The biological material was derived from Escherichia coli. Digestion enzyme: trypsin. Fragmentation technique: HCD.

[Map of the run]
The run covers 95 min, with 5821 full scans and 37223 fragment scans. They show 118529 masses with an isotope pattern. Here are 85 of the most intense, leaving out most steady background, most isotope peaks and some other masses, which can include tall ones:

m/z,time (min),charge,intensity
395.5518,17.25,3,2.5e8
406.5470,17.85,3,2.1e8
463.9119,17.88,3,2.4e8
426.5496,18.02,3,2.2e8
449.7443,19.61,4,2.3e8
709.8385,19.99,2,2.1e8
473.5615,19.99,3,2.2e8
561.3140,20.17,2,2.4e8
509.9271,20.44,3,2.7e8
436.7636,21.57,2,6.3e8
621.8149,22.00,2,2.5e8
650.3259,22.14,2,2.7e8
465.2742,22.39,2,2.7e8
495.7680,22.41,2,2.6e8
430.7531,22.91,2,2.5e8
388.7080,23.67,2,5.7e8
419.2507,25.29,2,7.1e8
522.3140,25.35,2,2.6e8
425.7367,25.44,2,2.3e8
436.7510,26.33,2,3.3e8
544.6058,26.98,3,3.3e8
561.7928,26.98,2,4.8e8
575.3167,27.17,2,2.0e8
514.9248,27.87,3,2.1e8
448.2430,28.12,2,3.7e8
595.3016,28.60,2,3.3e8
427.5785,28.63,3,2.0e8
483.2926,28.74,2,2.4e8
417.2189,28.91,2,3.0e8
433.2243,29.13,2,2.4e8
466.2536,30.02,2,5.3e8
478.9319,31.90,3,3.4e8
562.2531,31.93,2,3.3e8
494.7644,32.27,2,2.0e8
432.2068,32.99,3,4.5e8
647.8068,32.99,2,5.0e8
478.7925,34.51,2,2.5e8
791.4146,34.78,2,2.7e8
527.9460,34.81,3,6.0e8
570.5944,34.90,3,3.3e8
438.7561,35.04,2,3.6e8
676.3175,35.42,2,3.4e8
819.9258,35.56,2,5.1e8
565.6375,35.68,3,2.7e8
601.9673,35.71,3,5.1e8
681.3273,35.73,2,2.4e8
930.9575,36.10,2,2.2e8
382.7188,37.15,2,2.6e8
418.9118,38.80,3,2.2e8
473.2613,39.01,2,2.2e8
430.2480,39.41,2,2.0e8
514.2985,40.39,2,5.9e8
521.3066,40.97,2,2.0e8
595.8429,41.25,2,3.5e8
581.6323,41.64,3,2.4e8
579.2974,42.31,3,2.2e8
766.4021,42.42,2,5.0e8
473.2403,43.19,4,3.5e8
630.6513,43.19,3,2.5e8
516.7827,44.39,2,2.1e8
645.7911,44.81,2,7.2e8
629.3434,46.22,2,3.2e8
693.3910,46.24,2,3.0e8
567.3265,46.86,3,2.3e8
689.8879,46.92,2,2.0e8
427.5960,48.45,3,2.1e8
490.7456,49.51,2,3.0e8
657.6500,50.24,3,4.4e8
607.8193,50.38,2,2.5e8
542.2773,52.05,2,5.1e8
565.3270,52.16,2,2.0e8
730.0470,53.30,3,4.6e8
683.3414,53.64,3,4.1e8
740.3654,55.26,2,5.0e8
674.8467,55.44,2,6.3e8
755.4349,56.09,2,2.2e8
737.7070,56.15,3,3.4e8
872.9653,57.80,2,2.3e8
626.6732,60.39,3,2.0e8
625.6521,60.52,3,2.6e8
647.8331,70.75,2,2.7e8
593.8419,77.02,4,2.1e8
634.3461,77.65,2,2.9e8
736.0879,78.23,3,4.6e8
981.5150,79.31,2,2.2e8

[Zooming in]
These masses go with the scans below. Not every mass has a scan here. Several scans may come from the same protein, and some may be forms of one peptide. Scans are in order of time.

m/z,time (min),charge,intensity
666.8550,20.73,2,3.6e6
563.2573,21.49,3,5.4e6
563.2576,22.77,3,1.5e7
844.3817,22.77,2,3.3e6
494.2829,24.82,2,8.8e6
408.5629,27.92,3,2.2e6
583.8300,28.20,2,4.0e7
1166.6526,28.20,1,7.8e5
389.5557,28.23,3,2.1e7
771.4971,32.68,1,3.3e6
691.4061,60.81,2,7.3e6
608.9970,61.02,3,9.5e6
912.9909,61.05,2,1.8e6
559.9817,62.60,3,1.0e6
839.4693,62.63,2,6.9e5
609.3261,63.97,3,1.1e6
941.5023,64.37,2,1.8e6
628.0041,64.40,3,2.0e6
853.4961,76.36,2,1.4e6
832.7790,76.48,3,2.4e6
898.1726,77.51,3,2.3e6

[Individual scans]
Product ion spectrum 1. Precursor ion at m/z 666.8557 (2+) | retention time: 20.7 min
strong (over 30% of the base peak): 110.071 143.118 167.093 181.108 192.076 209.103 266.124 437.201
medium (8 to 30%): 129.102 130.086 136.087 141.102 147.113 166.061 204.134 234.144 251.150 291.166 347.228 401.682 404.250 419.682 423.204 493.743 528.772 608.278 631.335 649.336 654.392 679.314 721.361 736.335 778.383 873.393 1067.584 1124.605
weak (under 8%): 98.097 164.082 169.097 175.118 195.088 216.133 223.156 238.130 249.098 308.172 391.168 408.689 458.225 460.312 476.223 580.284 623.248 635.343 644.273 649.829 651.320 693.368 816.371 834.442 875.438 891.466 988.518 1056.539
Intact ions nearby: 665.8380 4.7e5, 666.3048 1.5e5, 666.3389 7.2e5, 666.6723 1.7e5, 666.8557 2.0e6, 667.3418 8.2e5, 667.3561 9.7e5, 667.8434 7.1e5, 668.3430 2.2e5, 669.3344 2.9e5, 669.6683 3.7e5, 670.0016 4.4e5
Proposed sequence: AHGGENIH(+57.02)IISK
Confidence: moderate, 70%
Annotation: 110.071 imm. H, 129.102 y1-18, 130.086 y1-17, 147.113 y1, 167.093 internal HG-28, 181.108 a2, 195.088 internal HG, 209.103 b2, 216.133 y2-18, 234.144 y2, 238.130 a3, 266.124 b3, 308.172 internal IH(+57.02), 347.228 y3, 437.201 b8(2+), 460.312 y4, 493.743 b9(2+), 631.335 y11(2+), 651.320 a7, 654.392 y5, 679.314 b7, 873.393 b8, 1067.584 y9, 1124.605 y10

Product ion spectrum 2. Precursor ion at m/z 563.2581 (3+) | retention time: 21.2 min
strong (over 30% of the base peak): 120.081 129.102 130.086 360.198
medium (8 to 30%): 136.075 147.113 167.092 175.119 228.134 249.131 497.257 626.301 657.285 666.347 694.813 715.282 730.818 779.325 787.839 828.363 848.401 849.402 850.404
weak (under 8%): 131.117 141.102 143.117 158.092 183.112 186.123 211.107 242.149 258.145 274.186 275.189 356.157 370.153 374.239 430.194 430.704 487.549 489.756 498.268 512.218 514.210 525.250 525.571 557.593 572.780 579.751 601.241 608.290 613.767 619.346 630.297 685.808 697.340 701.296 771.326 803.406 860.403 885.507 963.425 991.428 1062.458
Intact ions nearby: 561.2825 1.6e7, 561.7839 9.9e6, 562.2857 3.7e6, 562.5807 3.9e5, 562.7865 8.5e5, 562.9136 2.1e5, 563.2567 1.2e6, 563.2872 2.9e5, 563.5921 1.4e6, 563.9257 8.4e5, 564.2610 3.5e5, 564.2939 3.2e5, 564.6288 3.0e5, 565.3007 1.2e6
Proposed sequence: LNFSH(+57.02)GDYAEHGQR
Confidence: low, 60%
Lower-ranked matches: LNFSHGD(+57.02)YAEHGQR, very low, 10%
Annotation, taking the likeliest candidate: 120.081 imm. F, 136.075 imm. Y, 158.092 y1-17, 175.119 y1, 211.107 b2-17, 228.134 b2, 249.131 y4(2+), 360.198 y3, 430.704 y7(2+), 487.549 y12(3+), 497.257 y4, 608.290 y5-18, 613.767 y10(2+), 626.301 y5, 657.285 y11(2+), 697.340 y6, 730.818 y12(2+), 779.325 y13-17(2+), 787.839 y13(2+), 828.363 b7, 860.403 y7, 963.425 a8, 991.428 b8, 1062.458 b9

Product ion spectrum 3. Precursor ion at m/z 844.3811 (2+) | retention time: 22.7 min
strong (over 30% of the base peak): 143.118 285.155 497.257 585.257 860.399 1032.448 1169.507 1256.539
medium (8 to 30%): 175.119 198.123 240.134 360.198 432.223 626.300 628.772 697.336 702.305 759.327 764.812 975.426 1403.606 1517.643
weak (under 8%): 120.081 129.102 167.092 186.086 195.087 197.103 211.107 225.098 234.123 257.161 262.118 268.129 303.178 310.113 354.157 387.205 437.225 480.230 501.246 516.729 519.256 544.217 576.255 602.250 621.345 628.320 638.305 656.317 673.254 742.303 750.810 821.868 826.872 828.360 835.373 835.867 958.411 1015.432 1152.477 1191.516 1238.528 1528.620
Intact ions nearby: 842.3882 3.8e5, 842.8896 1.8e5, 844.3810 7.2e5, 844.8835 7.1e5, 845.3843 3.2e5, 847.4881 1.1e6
Proposed sequence: (+57.02)-LNFSHGDYAEHGQR
Confidence: high, 85%
Annotation: 120.081 imm. F, 143.118 a1, 167.092 internal HG-28, 175.119 y1, 186.086 internal GQ, 195.087 internal HG, 197.103 internal SH-28, 225.098 internal SH, 234.123 internal NF-28, 257.161 a2, 262.118 internal NF, 268.129 b2-17, 285.155 b2, 303.178 y2, 310.113 internal HGD, 360.198 y3, 432.223 b3, 480.230 y4-17, 497.257 y4, 501.246 b4-18, 516.729 y9(2+), 519.256 b4, 576.255 y10-18(2+), 585.257 y10(2+), 626.300 y5, 628.320 a5, 628.772 y11(2+), 638.305 b5-18, 656.317 b5, 697.336 y6, 702.305 y12(2+), 750.810 y13-17(2+), 759.327 y13(2+), 828.360 b7, 835.373 precursor-18(2+), 835.867 precursor-17(2+), 860.399 y7, 975.426 y8, 1032.448 y9, 1152.477 y10-17, 1169.507 y10, 1238.528 y11-18, 1256.539 y11, 1403.606 y12, 1517.643 y13

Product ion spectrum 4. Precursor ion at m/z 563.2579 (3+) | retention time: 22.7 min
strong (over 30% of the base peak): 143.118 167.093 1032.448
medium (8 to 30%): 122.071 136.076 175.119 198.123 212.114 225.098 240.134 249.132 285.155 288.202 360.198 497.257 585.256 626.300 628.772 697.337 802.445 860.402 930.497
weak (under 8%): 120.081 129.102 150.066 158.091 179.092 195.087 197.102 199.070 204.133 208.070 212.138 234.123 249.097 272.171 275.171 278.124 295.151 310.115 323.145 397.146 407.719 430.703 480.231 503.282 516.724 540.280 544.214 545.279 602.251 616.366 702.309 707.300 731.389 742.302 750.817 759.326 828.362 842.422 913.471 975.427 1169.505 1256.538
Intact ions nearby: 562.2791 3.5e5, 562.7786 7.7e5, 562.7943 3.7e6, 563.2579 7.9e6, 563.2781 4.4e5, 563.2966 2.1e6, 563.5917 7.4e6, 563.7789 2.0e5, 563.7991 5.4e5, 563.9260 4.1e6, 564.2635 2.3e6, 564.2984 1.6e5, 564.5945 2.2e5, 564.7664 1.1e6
Same neutral mass as scan 3, at another charge and at about the same time. Shared peaks include that scan's y9, y9(2+), y10, y10(2+), y11, y11(2+), y12(2+) and y13(2+).
Proposed sequence: (+57.02)-LNFSHGDYAEHGQR
Confidence: high, 90%
Annotation: 120.081 imm. F, 136.076 imm. Y, 143.118 a1, 158.091 y1-17, 167.093 internal HG-28, 175.119 y1, 195.087 internal HG, 197.102 internal SH-28, 225.098 internal SH, 249.132 y4(2+), 285.155 b2, 310.115 internal HGD, 323.145 internal HGQ, 360.198 y3, 397.146 internal SHGD, 430.703 y7(2+), 480.231 y4-17, 497.257 y4, 516.724 y9(2+), 585.256 y10(2+), 626.300 y5, 628.772 y11(2+), 697.337 y6, 702.309 y12(2+), 750.817 y13-17(2+), 759.326 y13(2+), 828.362 b7, 860.402 y7, 975.427 y8, 1032.448 y9, 1169.505 y10, 1256.538 y11

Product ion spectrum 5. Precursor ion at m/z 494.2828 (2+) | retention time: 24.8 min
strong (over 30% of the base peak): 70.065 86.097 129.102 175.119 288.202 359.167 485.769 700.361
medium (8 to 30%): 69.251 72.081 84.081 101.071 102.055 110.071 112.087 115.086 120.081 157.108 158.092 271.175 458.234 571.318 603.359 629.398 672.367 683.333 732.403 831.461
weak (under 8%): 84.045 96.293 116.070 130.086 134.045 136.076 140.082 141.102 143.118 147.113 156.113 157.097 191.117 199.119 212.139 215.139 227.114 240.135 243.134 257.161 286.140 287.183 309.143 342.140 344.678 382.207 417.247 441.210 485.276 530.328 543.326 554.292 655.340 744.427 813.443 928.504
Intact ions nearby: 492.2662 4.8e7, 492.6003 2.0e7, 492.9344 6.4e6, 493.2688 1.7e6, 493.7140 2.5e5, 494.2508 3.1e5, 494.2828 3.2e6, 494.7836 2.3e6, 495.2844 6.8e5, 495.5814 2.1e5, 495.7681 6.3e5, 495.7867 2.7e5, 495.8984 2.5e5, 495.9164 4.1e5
Proposed sequence: RSDVIEIR
Confidence: very high, 99%
Annotation: 72.081 imm. V, 84.045 imm. E-18, 86.097 imm. L/I, 102.055 imm. E, 112.087 imm. R-17, 157.108 y1-18, 158.092 y1-17, 175.119 y1, 215.139 internal IE-28, 227.114 b2-17, 243.134 internal IE, 271.175 y2-17, 288.202 y2, 342.140 b3-17, 359.167 b3, 417.247 y3, 441.210 b4-17, 458.234 b4, 485.276 precursor-18(2+), 485.769 precursor-17(2+), 530.328 y4, 543.326 a5, 554.292 b5-17, 571.318 b5, 629.398 y5, 672.367 a6, 683.333 b6-17, 700.361 b6, 744.427 y6, 813.443 b7, 831.461 y7

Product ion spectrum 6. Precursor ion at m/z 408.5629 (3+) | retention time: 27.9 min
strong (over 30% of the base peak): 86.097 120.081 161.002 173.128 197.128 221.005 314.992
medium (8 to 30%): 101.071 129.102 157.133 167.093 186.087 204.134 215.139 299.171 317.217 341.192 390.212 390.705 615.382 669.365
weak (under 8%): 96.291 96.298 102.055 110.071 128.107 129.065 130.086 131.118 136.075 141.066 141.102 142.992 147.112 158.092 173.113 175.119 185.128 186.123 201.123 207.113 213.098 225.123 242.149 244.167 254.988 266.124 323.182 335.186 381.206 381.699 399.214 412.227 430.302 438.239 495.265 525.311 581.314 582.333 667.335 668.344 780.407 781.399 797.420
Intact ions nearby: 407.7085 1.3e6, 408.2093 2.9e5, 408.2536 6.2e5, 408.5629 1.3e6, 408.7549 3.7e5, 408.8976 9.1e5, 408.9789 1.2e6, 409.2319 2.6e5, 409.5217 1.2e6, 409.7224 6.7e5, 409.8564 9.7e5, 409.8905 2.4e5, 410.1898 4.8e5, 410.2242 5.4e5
Proposed sequence: ELALQSGLAH(+57.02)K
Confidence: moderate, 75%
Annotation: 86.097 imm. L/I, 101.071 imm. Q, 102.055 a1, 110.071 imm. H, 129.102 y1-18, 130.086 y1-17, 147.112 y1, 215.139 a2, 225.123 b2-18, 242.149 internal GLA, 323.182 y2-18, 335.186 y6(2+), 341.192 y2, 390.212 y7-18(2+), 390.705 y7-17(2+), 399.214 y7(2+), 412.227 y3, 525.311 y4, 582.333 y5, 669.365 y6, 797.420 y7

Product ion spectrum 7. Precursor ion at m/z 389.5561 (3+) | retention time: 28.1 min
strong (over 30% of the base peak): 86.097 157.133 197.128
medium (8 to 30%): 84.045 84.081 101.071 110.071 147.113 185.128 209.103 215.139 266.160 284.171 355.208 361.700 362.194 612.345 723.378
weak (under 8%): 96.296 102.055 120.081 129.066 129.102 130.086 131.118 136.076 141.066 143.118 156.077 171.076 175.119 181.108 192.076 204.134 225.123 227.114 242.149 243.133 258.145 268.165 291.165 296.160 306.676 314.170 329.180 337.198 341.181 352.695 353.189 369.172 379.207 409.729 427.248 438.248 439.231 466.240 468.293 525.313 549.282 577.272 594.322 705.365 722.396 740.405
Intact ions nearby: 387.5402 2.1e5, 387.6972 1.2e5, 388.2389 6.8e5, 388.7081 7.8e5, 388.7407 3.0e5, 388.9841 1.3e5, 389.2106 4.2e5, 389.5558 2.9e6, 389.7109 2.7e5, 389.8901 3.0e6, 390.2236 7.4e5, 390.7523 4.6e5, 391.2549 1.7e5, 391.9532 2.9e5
Proposed sequence: ELALQSGLAHK
Confidence: very high, 99%
Annotation: 84.045 imm. E-18, 84.081 imm. K-17, 86.097 imm. L/I, 101.071 imm. Q, 102.055 a1, 110.071 imm. H, 129.102 y1-18, 130.086 y1-17, 147.113 y1, 157.133 internal LA-28, 181.108 internal AH-28, 185.128 internal LA, 209.103 internal AH, 215.139 a2, 225.123 b2-18, 242.149 internal LQ, 243.133 b2, 258.145 internal SGL, 266.160 y2-18, 284.171 y2, 296.160 b3-18, 306.676 y6(2+), 314.170 b3, 329.180 internal LQS, 337.198 y3-18, 355.208 y3, 361.700 y7-18(2+), 362.194 y7-17(2+), 379.207 internal GLAH, 468.293 y4, 525.313 y5, 612.345 y6, 722.396 y7-18, 723.378 y7-17, 740.405 y7

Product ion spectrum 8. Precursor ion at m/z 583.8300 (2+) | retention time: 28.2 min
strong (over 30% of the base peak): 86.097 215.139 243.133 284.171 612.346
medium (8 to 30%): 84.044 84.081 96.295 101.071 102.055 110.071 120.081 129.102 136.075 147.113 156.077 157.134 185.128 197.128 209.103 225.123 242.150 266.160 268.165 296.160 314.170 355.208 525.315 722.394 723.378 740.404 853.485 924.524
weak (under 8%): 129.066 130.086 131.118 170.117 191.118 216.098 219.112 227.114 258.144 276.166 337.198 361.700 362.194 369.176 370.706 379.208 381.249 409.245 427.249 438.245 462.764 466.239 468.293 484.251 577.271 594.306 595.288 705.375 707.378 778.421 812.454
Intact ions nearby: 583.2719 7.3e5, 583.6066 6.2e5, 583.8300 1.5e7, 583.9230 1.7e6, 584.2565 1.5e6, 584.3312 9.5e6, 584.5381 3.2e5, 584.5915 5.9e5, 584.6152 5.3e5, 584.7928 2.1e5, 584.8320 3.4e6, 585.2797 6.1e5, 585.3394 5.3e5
The same neutral mass as scan 7, at another charge and at about the same time. Recurring here: scan 7's b3, y1, y2, y3, y4, y5, y6 and y7.
Proposed sequence: ELALQSGLAHK
Confidence: very high, 99%
Annotation: 84.044 imm. E-18, 84.081 imm. K-17, 86.097 imm. L/I, 101.071 imm. Q, 102.055 a1, 110.071 imm. H, 129.102 y1-18, 130.086 y1-17, 147.113 y1, 157.134 internal LA-28, 185.128 internal LA, 209.103 internal AH, 215.139 a2, 216.098 internal QS, 225.123 b2-18, 242.150 internal LQ, 243.133 b2, 258.144 internal SGL, 266.160 y2-18, 284.171 y2, 296.160 b3-18, 314.170 b3, 337.198 y3-18, 355.208 y3, 361.700 y7-18(2+), 362.194 y7-17(2+), 370.706 y7(2+), 379.208 internal GLAH, 409.245 b4-18, 462.764 y9(2+), 468.293 y4, 525.315 y5, 612.346 y6, 722.394 y7-18, 723.378 y7-17, 740.404 y7, 812.454 b8, 853.485 y8, 924.524 y9

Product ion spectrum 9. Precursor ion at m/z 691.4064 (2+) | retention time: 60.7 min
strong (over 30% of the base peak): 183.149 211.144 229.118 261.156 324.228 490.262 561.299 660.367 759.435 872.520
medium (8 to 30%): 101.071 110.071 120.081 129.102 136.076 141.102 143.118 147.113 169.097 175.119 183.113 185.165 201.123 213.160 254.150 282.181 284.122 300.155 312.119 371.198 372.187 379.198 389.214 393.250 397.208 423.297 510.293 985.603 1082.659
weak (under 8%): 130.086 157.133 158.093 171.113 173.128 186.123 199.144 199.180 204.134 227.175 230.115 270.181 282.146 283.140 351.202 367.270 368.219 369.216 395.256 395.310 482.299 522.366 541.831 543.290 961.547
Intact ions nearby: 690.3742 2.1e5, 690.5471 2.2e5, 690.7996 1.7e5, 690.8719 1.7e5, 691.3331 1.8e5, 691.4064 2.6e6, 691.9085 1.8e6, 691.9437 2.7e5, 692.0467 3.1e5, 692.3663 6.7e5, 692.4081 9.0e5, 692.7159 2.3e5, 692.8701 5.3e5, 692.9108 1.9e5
Proposed sequence: LDAPLIVVATQGGK
Confidence: very high, 99%
Annotation: 101.071 imm. Q, 129.102 y1-18, 130.086 y1-17, 141.102 internal AP-28, 143.118 internal VA-28, 147.113 y1, 169.097 internal AP, 171.113 internal VA, 183.149 internal PL-28, 185.165 internal IV-28, 186.123 y2-18, 199.144 internal VV, 199.180 internal LI-28, 201.123 a2, 204.134 y2, 211.144 internal PL, 213.160 internal IV, 227.175 internal LI, 229.118 b2, 230.115 internal TQ, 261.156 y3, 270.181 internal VVA, 282.146 b3-18, 282.181 internal APL, 284.122 internal DAP, 300.155 b3, 324.228 internal PLI, 369.216 a4, 372.187 y4-17, 379.198 b4-18, 389.214 y4, 397.208 b4, 423.297 internal PLIV, 482.299 a5, 490.262 y5, 510.293 b5, 522.366 internal PLIVV, 541.831 y11(2+), 543.290 y6-18, 561.299 y6, 660.367 y7, 759.435 y8, 872.520 y9, 985.603 y10, 1082.659 y11

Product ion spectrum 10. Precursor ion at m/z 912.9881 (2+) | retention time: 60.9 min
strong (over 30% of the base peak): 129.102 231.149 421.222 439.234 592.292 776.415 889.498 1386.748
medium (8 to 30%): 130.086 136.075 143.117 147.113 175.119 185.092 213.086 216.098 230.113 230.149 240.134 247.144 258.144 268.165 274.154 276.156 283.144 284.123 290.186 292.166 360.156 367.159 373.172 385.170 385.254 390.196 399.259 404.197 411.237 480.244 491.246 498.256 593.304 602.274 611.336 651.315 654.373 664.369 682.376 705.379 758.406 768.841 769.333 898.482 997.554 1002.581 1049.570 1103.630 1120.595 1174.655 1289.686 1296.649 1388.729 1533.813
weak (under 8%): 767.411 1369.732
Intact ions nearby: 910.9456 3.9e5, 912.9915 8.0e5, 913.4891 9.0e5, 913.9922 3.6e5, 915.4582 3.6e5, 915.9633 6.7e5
Proposed sequence: KYFPDATILALTTNEK
Confidence: very high, 99%
Annotation: 129.102 y1-18, 130.086 y1-17, 136.075 imm. Y, 147.113 y1, 185.092 internal PD-28, 213.086 internal PD, 216.098 internal TN, 258.144 y2-18, 274.154 b2-18, 276.156 y2, 284.123 internal PDA, 292.166 b2, 360.156 internal FPD, 373.172 y3-17, 385.170 internal PDAT, 390.196 y3, 399.259 internal ATIL, 411.237 a3, 421.222 b3-18, 439.234 b3, 491.246 y4, 498.256 internal PDATI, 592.292 y5, 611.336 internal PDATIL, 651.315 b5, 705.379 y6, 758.406 y7-18, 767.411 y14(2+), 776.415 y7, 889.498 y8, 1002.581 y9, 1049.570 b9, 1103.630 y10, 1120.595 b10, 1289.686 y12, 1369.732 y13-17, 1386.748 y13, 1533.813 y14

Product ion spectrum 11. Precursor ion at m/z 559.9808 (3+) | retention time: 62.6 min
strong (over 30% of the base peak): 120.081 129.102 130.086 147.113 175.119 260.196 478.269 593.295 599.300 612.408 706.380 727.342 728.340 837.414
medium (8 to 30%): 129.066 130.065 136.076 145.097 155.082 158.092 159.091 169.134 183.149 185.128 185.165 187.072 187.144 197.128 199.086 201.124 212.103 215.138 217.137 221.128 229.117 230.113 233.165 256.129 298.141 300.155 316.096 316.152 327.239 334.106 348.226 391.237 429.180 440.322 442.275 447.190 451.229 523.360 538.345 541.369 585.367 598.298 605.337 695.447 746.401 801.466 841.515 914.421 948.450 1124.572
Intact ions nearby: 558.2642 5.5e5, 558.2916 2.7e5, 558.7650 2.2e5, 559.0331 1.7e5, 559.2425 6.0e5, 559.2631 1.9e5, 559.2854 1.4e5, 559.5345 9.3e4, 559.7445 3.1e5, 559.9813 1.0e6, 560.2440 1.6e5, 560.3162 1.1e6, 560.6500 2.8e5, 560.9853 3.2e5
Proposed sequence: KVVITATQMLDSMIK
Confidence: very high, 99%
Annotation: 129.102 y1-18, 130.086 y1-17, 147.113 y1, 260.196 y2, 298.141 internal LDS-18, 316.096 internal DSM-18, 316.152 internal LDS, 327.239 b3, 334.106 internal DSM, 348.226 b7-18(2+), 391.237 y3, 440.322 b4, 447.190 internal MLDS, 478.269 y4, 523.360 b5-18, 541.369 b5, 593.295 y5, 612.408 b6, 695.447 b7-18, 706.380 y6, 837.414 y7, 841.515 b8, 948.450 y8-17

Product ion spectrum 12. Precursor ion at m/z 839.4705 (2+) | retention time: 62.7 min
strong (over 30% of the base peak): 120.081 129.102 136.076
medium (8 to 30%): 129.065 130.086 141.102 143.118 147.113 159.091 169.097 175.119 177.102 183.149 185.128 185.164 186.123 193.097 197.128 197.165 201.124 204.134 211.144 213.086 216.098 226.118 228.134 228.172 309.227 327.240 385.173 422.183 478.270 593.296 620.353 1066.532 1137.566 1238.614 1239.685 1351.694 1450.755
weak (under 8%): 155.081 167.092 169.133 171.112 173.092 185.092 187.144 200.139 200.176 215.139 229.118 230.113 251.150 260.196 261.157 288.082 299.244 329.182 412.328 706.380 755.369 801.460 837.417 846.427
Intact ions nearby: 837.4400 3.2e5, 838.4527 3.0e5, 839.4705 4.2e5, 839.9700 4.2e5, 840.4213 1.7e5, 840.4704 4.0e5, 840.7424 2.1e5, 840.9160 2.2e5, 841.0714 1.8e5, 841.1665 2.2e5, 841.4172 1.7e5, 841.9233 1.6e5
The same neutral mass as scan 11, in a different charge state and at about the same time. Recurring here: scan 11's b3, y1, y2, y4, y5, y6 and y7.
Proposed sequence: KVVITATQMLDSMIK
Confidence: very high, 99%
Annotation: 129.102 y1-18, 130.086 y1-17, 147.113 y1, 200.176 a2, 211.144 b2-17, 228.172 b2, 260.196 y2, 299.244 a3, 309.227 b3-18, 327.240 b3, 478.270 y4, 593.296 y5, 706.380 y6, 837.417 y7, 1066.532 y9, 1137.566 y10, 1238.614 y11, 1351.694 y12, 1450.755 y13

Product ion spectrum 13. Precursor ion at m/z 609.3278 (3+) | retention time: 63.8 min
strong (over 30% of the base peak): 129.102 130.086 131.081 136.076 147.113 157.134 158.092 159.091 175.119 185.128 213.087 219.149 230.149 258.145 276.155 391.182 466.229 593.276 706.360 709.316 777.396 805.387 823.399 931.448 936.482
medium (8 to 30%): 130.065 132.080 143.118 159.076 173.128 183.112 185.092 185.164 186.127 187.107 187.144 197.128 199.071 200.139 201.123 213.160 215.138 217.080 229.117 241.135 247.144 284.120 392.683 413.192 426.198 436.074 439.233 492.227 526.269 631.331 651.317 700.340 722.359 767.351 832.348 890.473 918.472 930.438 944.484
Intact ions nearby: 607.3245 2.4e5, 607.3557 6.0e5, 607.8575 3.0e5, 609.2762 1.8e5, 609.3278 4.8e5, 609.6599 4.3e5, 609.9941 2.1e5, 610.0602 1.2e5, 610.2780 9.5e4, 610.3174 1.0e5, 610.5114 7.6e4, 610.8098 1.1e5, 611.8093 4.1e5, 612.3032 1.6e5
Relative to scan 10, this peptide measures about 1.00 Da heavier. Shared peaks include that scan's b3, b5, y1 and y2.
Proposed sequence: KYFPDATILALTTN(+0.98)EK
Confidence: high, 90%
Annotation: 129.102 y1-18, 130.086 y1-17, 136.076 imm. Y, 147.113 y1, 258.145 y2-18, 276.155 y2, 391.182 y3, 439.233 b3, 492.227 y4, 593.276 y5, 651.317 b5, 706.360 y6, 722.359 b6, 777.396 y7, 805.387 b7-18, 823.399 b7, 890.473 y8, 918.472 b8-18, 936.482 b8

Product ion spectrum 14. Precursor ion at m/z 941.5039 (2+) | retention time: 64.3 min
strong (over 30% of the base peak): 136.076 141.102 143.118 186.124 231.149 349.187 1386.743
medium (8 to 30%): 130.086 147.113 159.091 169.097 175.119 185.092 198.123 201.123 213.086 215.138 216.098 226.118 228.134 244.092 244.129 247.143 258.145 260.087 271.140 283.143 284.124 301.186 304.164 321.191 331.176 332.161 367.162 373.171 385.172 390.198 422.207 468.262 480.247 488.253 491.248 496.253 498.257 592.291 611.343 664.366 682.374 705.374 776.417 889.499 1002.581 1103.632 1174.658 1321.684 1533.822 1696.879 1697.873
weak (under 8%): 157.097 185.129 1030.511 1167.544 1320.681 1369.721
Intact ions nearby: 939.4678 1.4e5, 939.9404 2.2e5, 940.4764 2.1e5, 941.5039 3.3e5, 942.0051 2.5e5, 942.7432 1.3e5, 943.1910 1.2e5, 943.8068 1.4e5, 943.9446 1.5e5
Against scan 10, the neutral mass is about 57.03 Da heavier. The peaks in common include scan 10's y5, y6, y7, y8, y9, y10, y13 and y14. Moved by the same mass: scan 10's b3 to 496.253.
Proposed sequence: (+57.02)-KYFPDATILALTTNEK
Confidence: high, 90%
Annotation: 130.086 y1-17, 136.076 imm. Y, 147.113 y1, 185.092 internal PD-28, 185.129 internal LA, 186.124 b1, 213.086 internal PD, 215.138 internal TI, 216.098 internal TN, 244.092 internal NE, 258.145 y2-18, 284.124 internal PDA, 321.191 a2, 331.176 b2-18, 332.161 b2-17, 349.187 b2, 373.171 y3-17, 385.172 internal PDAT, 390.198 y3, 468.262 a3, 488.253 b8-18(2+), 491.248 y4, 496.253 b3, 498.257 internal PDATI, 592.291 y5, 611.343 internal PDATIL, 705.374 y6, 776.417 y7, 889.499 y8, 1002.581 y9, 1103.632 y10, 1174.658 y11, 1369.721 y13-17, 1386.743 y13, 1533.822 y14, 1696.879 y15, 1697.873 y15+i

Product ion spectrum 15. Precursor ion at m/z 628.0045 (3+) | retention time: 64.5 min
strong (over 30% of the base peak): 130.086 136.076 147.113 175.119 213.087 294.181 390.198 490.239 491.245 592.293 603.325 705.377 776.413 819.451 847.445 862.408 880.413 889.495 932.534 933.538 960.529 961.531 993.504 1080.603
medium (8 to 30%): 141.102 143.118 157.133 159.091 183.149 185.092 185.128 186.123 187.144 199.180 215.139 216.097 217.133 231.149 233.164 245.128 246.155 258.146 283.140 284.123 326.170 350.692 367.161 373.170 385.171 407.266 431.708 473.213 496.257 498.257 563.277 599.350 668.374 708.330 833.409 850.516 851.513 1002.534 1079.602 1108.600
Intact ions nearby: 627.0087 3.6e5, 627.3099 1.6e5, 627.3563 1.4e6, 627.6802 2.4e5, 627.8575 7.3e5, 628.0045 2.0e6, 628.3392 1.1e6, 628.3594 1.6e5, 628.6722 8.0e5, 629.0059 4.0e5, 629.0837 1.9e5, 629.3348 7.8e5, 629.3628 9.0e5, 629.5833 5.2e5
Same neutral mass as scan 14, at another charge and at about the same time. Recurring here: scan 14's b3, y1, y3, y4, y5, y6, y7 and y8.
Proposed sequence: (+57.02)-KYFPDATILALTTNEK
Confidence: moderate, 65%
Lower-ranked matches: K(+57.02)YFPDATILALTTNEK, very low, 20%
Annotation, taking the likeliest candidate: 130.086 y1-17, 136.076 imm. Y, 147.113 y1, 186.123 b1, 258.146 y2-18, 284.123 internal PDA, 373.170 y3-17, 385.171 internal PDAT, 390.198 y3, 431.708 b7-18(2+), 491.245 y4, 496.257 b3, 498.257 internal PDATI, 592.293 y5, 705.377 y6, 708.330 b5, 776.413 y7, 862.408 b7-18, 880.413 b7, 889.495 y8, 993.504 b8

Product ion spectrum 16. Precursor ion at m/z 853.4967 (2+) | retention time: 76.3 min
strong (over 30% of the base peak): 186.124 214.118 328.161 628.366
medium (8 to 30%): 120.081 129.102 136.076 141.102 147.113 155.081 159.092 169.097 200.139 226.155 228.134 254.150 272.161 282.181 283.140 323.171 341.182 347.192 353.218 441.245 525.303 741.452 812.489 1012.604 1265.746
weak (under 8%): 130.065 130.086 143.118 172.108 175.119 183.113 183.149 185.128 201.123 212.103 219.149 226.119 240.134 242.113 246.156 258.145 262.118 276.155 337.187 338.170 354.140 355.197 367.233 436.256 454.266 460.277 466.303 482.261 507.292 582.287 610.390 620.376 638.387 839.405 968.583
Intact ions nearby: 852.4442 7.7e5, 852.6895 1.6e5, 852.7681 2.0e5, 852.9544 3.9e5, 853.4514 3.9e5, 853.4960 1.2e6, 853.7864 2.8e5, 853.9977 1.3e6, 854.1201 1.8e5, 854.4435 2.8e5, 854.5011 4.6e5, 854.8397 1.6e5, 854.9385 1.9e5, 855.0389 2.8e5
Proposed sequence: (+57.02)-GVNLPGVSIALPALAEK
Confidence: moderate, 75%
Annotation: 129.102 y1-18, 130.086 y1-17, 141.102 internal PA-28, 147.113 y1, 155.081 internal PG, 169.097 internal PA, 183.113 internal SI-18, 185.128 internal IA, 186.124 a2, 200.139 internal NL-28, 201.123 internal SI, 214.118 b2, 228.134 internal NL, 254.150 internal PGV, 258.145 y2-18, 272.161 internal SIA, 276.155 y2, 282.181 internal ALP, 328.161 b3, 341.182 internal PGVS, 347.192 y3, 353.218 internal ALPA, 367.233 internal LPGV, 441.245 b4, 454.266 internal PGVSI, 460.277 y4, 482.261 internal PALAE, 525.303 internal PGVSIA, 628.366 y6, 741.452 y7, 812.489 y8, 1012.604 y10, 1265.746 y13

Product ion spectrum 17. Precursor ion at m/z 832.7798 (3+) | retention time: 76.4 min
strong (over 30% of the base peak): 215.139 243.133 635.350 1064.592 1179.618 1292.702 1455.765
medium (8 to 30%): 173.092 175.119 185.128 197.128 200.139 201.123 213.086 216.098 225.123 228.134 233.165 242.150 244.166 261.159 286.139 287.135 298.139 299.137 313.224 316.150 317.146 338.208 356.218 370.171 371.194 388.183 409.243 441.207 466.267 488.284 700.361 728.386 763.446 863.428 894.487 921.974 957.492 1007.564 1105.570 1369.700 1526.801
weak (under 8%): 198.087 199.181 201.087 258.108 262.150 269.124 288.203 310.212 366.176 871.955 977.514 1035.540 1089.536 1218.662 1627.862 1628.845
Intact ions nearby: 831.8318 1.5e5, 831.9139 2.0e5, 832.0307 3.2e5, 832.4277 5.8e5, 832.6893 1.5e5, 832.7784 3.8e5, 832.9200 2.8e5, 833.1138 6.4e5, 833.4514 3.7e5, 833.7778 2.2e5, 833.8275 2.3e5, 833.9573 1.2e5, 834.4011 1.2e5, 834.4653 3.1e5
Proposed sequence: ELLAGVATNTAYLDGLMKPYLSR
Confidence: very high, 99%
Annotation: 173.092 internal AT, 175.119 y1, 185.128 internal LA, 198.087 internal TN-18, 201.123 internal LS, 215.139 a2, 216.098 internal TN, 225.123 b2-18, 228.134 internal AGV, 242.150 internal LAG, 243.133 b2, 262.150 y2, 269.124 internal ATN-18, 286.139 internal LDG, 287.135 internal ATN, 299.137 internal TNT-18, 317.146 internal TNT, 338.208 b3-18, 356.218 b3, 388.183 internal ATNT, 409.243 b4-18, 466.267 b5-18, 635.350 y5, 728.386 y12(2+), 763.446 y6, 894.487 y7, 921.974 y16(2+), 957.492 y17(2+), 1007.564 y8, 1035.540 y19(2+), 1064.592 y9, 1179.618 y10, 1292.702 y11, 1455.765 y12, 1526.801 y13, 1627.862 y14

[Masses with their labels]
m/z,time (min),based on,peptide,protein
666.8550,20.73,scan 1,AHGGENIH(+57.02)IISK (uncertain),"pykF, if the peptide is right"
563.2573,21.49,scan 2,LNFSH(+57.02)GDYAEHGQR (uncertain),"pykF, if the peptide is right"
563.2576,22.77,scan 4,(+57.02)-LNFSHGDYAEHGQR,pykF
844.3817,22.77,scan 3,(+57.02)-LNFSHGDYAEHGQR,pykF
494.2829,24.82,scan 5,RSDVIEIR,pykF
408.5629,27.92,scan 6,ELALQSGLAH(+57.02)K (uncertain),"pykF, if the peptide is right"
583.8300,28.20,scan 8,ELALQSGLAHK,pykF
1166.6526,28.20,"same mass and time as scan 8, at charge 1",ELALQSGLAHK,pykF
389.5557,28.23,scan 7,ELALQSGLAHK,pykF
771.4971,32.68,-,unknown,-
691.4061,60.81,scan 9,LDAPLIVVATQGGK,pykF
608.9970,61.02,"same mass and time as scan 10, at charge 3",KYFPDATILALTTNEK,pykF
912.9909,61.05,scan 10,KYFPDATILALTTNEK,pykF
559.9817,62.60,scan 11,KVVITATQMLDSMIK,pykF
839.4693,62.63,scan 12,KVVITATQMLDSMIK,pykF
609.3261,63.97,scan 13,KYFPDATILALTTN(+0.98)EK,pykF
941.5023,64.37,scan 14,(+57.02)-KYFPDATILALTTNEK,pykF
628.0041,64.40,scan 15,(+57.02)-KYFPDATILALTTNEK (site uncertain),pykF
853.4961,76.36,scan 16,(+57.02)-GVNLPGVSIALPALAEK (uncertain),"pykF, if the peptide is right"
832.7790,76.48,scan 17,ELLAGVATNTAYLDGLMKPYLSR,nusB
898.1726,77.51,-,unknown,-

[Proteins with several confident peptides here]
- Scans 3, 4, 5, 7, 8, 9, 10, 11, 12, 13, 14 and 15: 6 peptides of Pyruvate kinase I (pykF, P0AD62). These scans cover residues 33-46, 197-204, 272-286, 369-382, 389-404 and 435-445 of its 470 residues. Scans 1, 2, 6 and 16 may belong here too.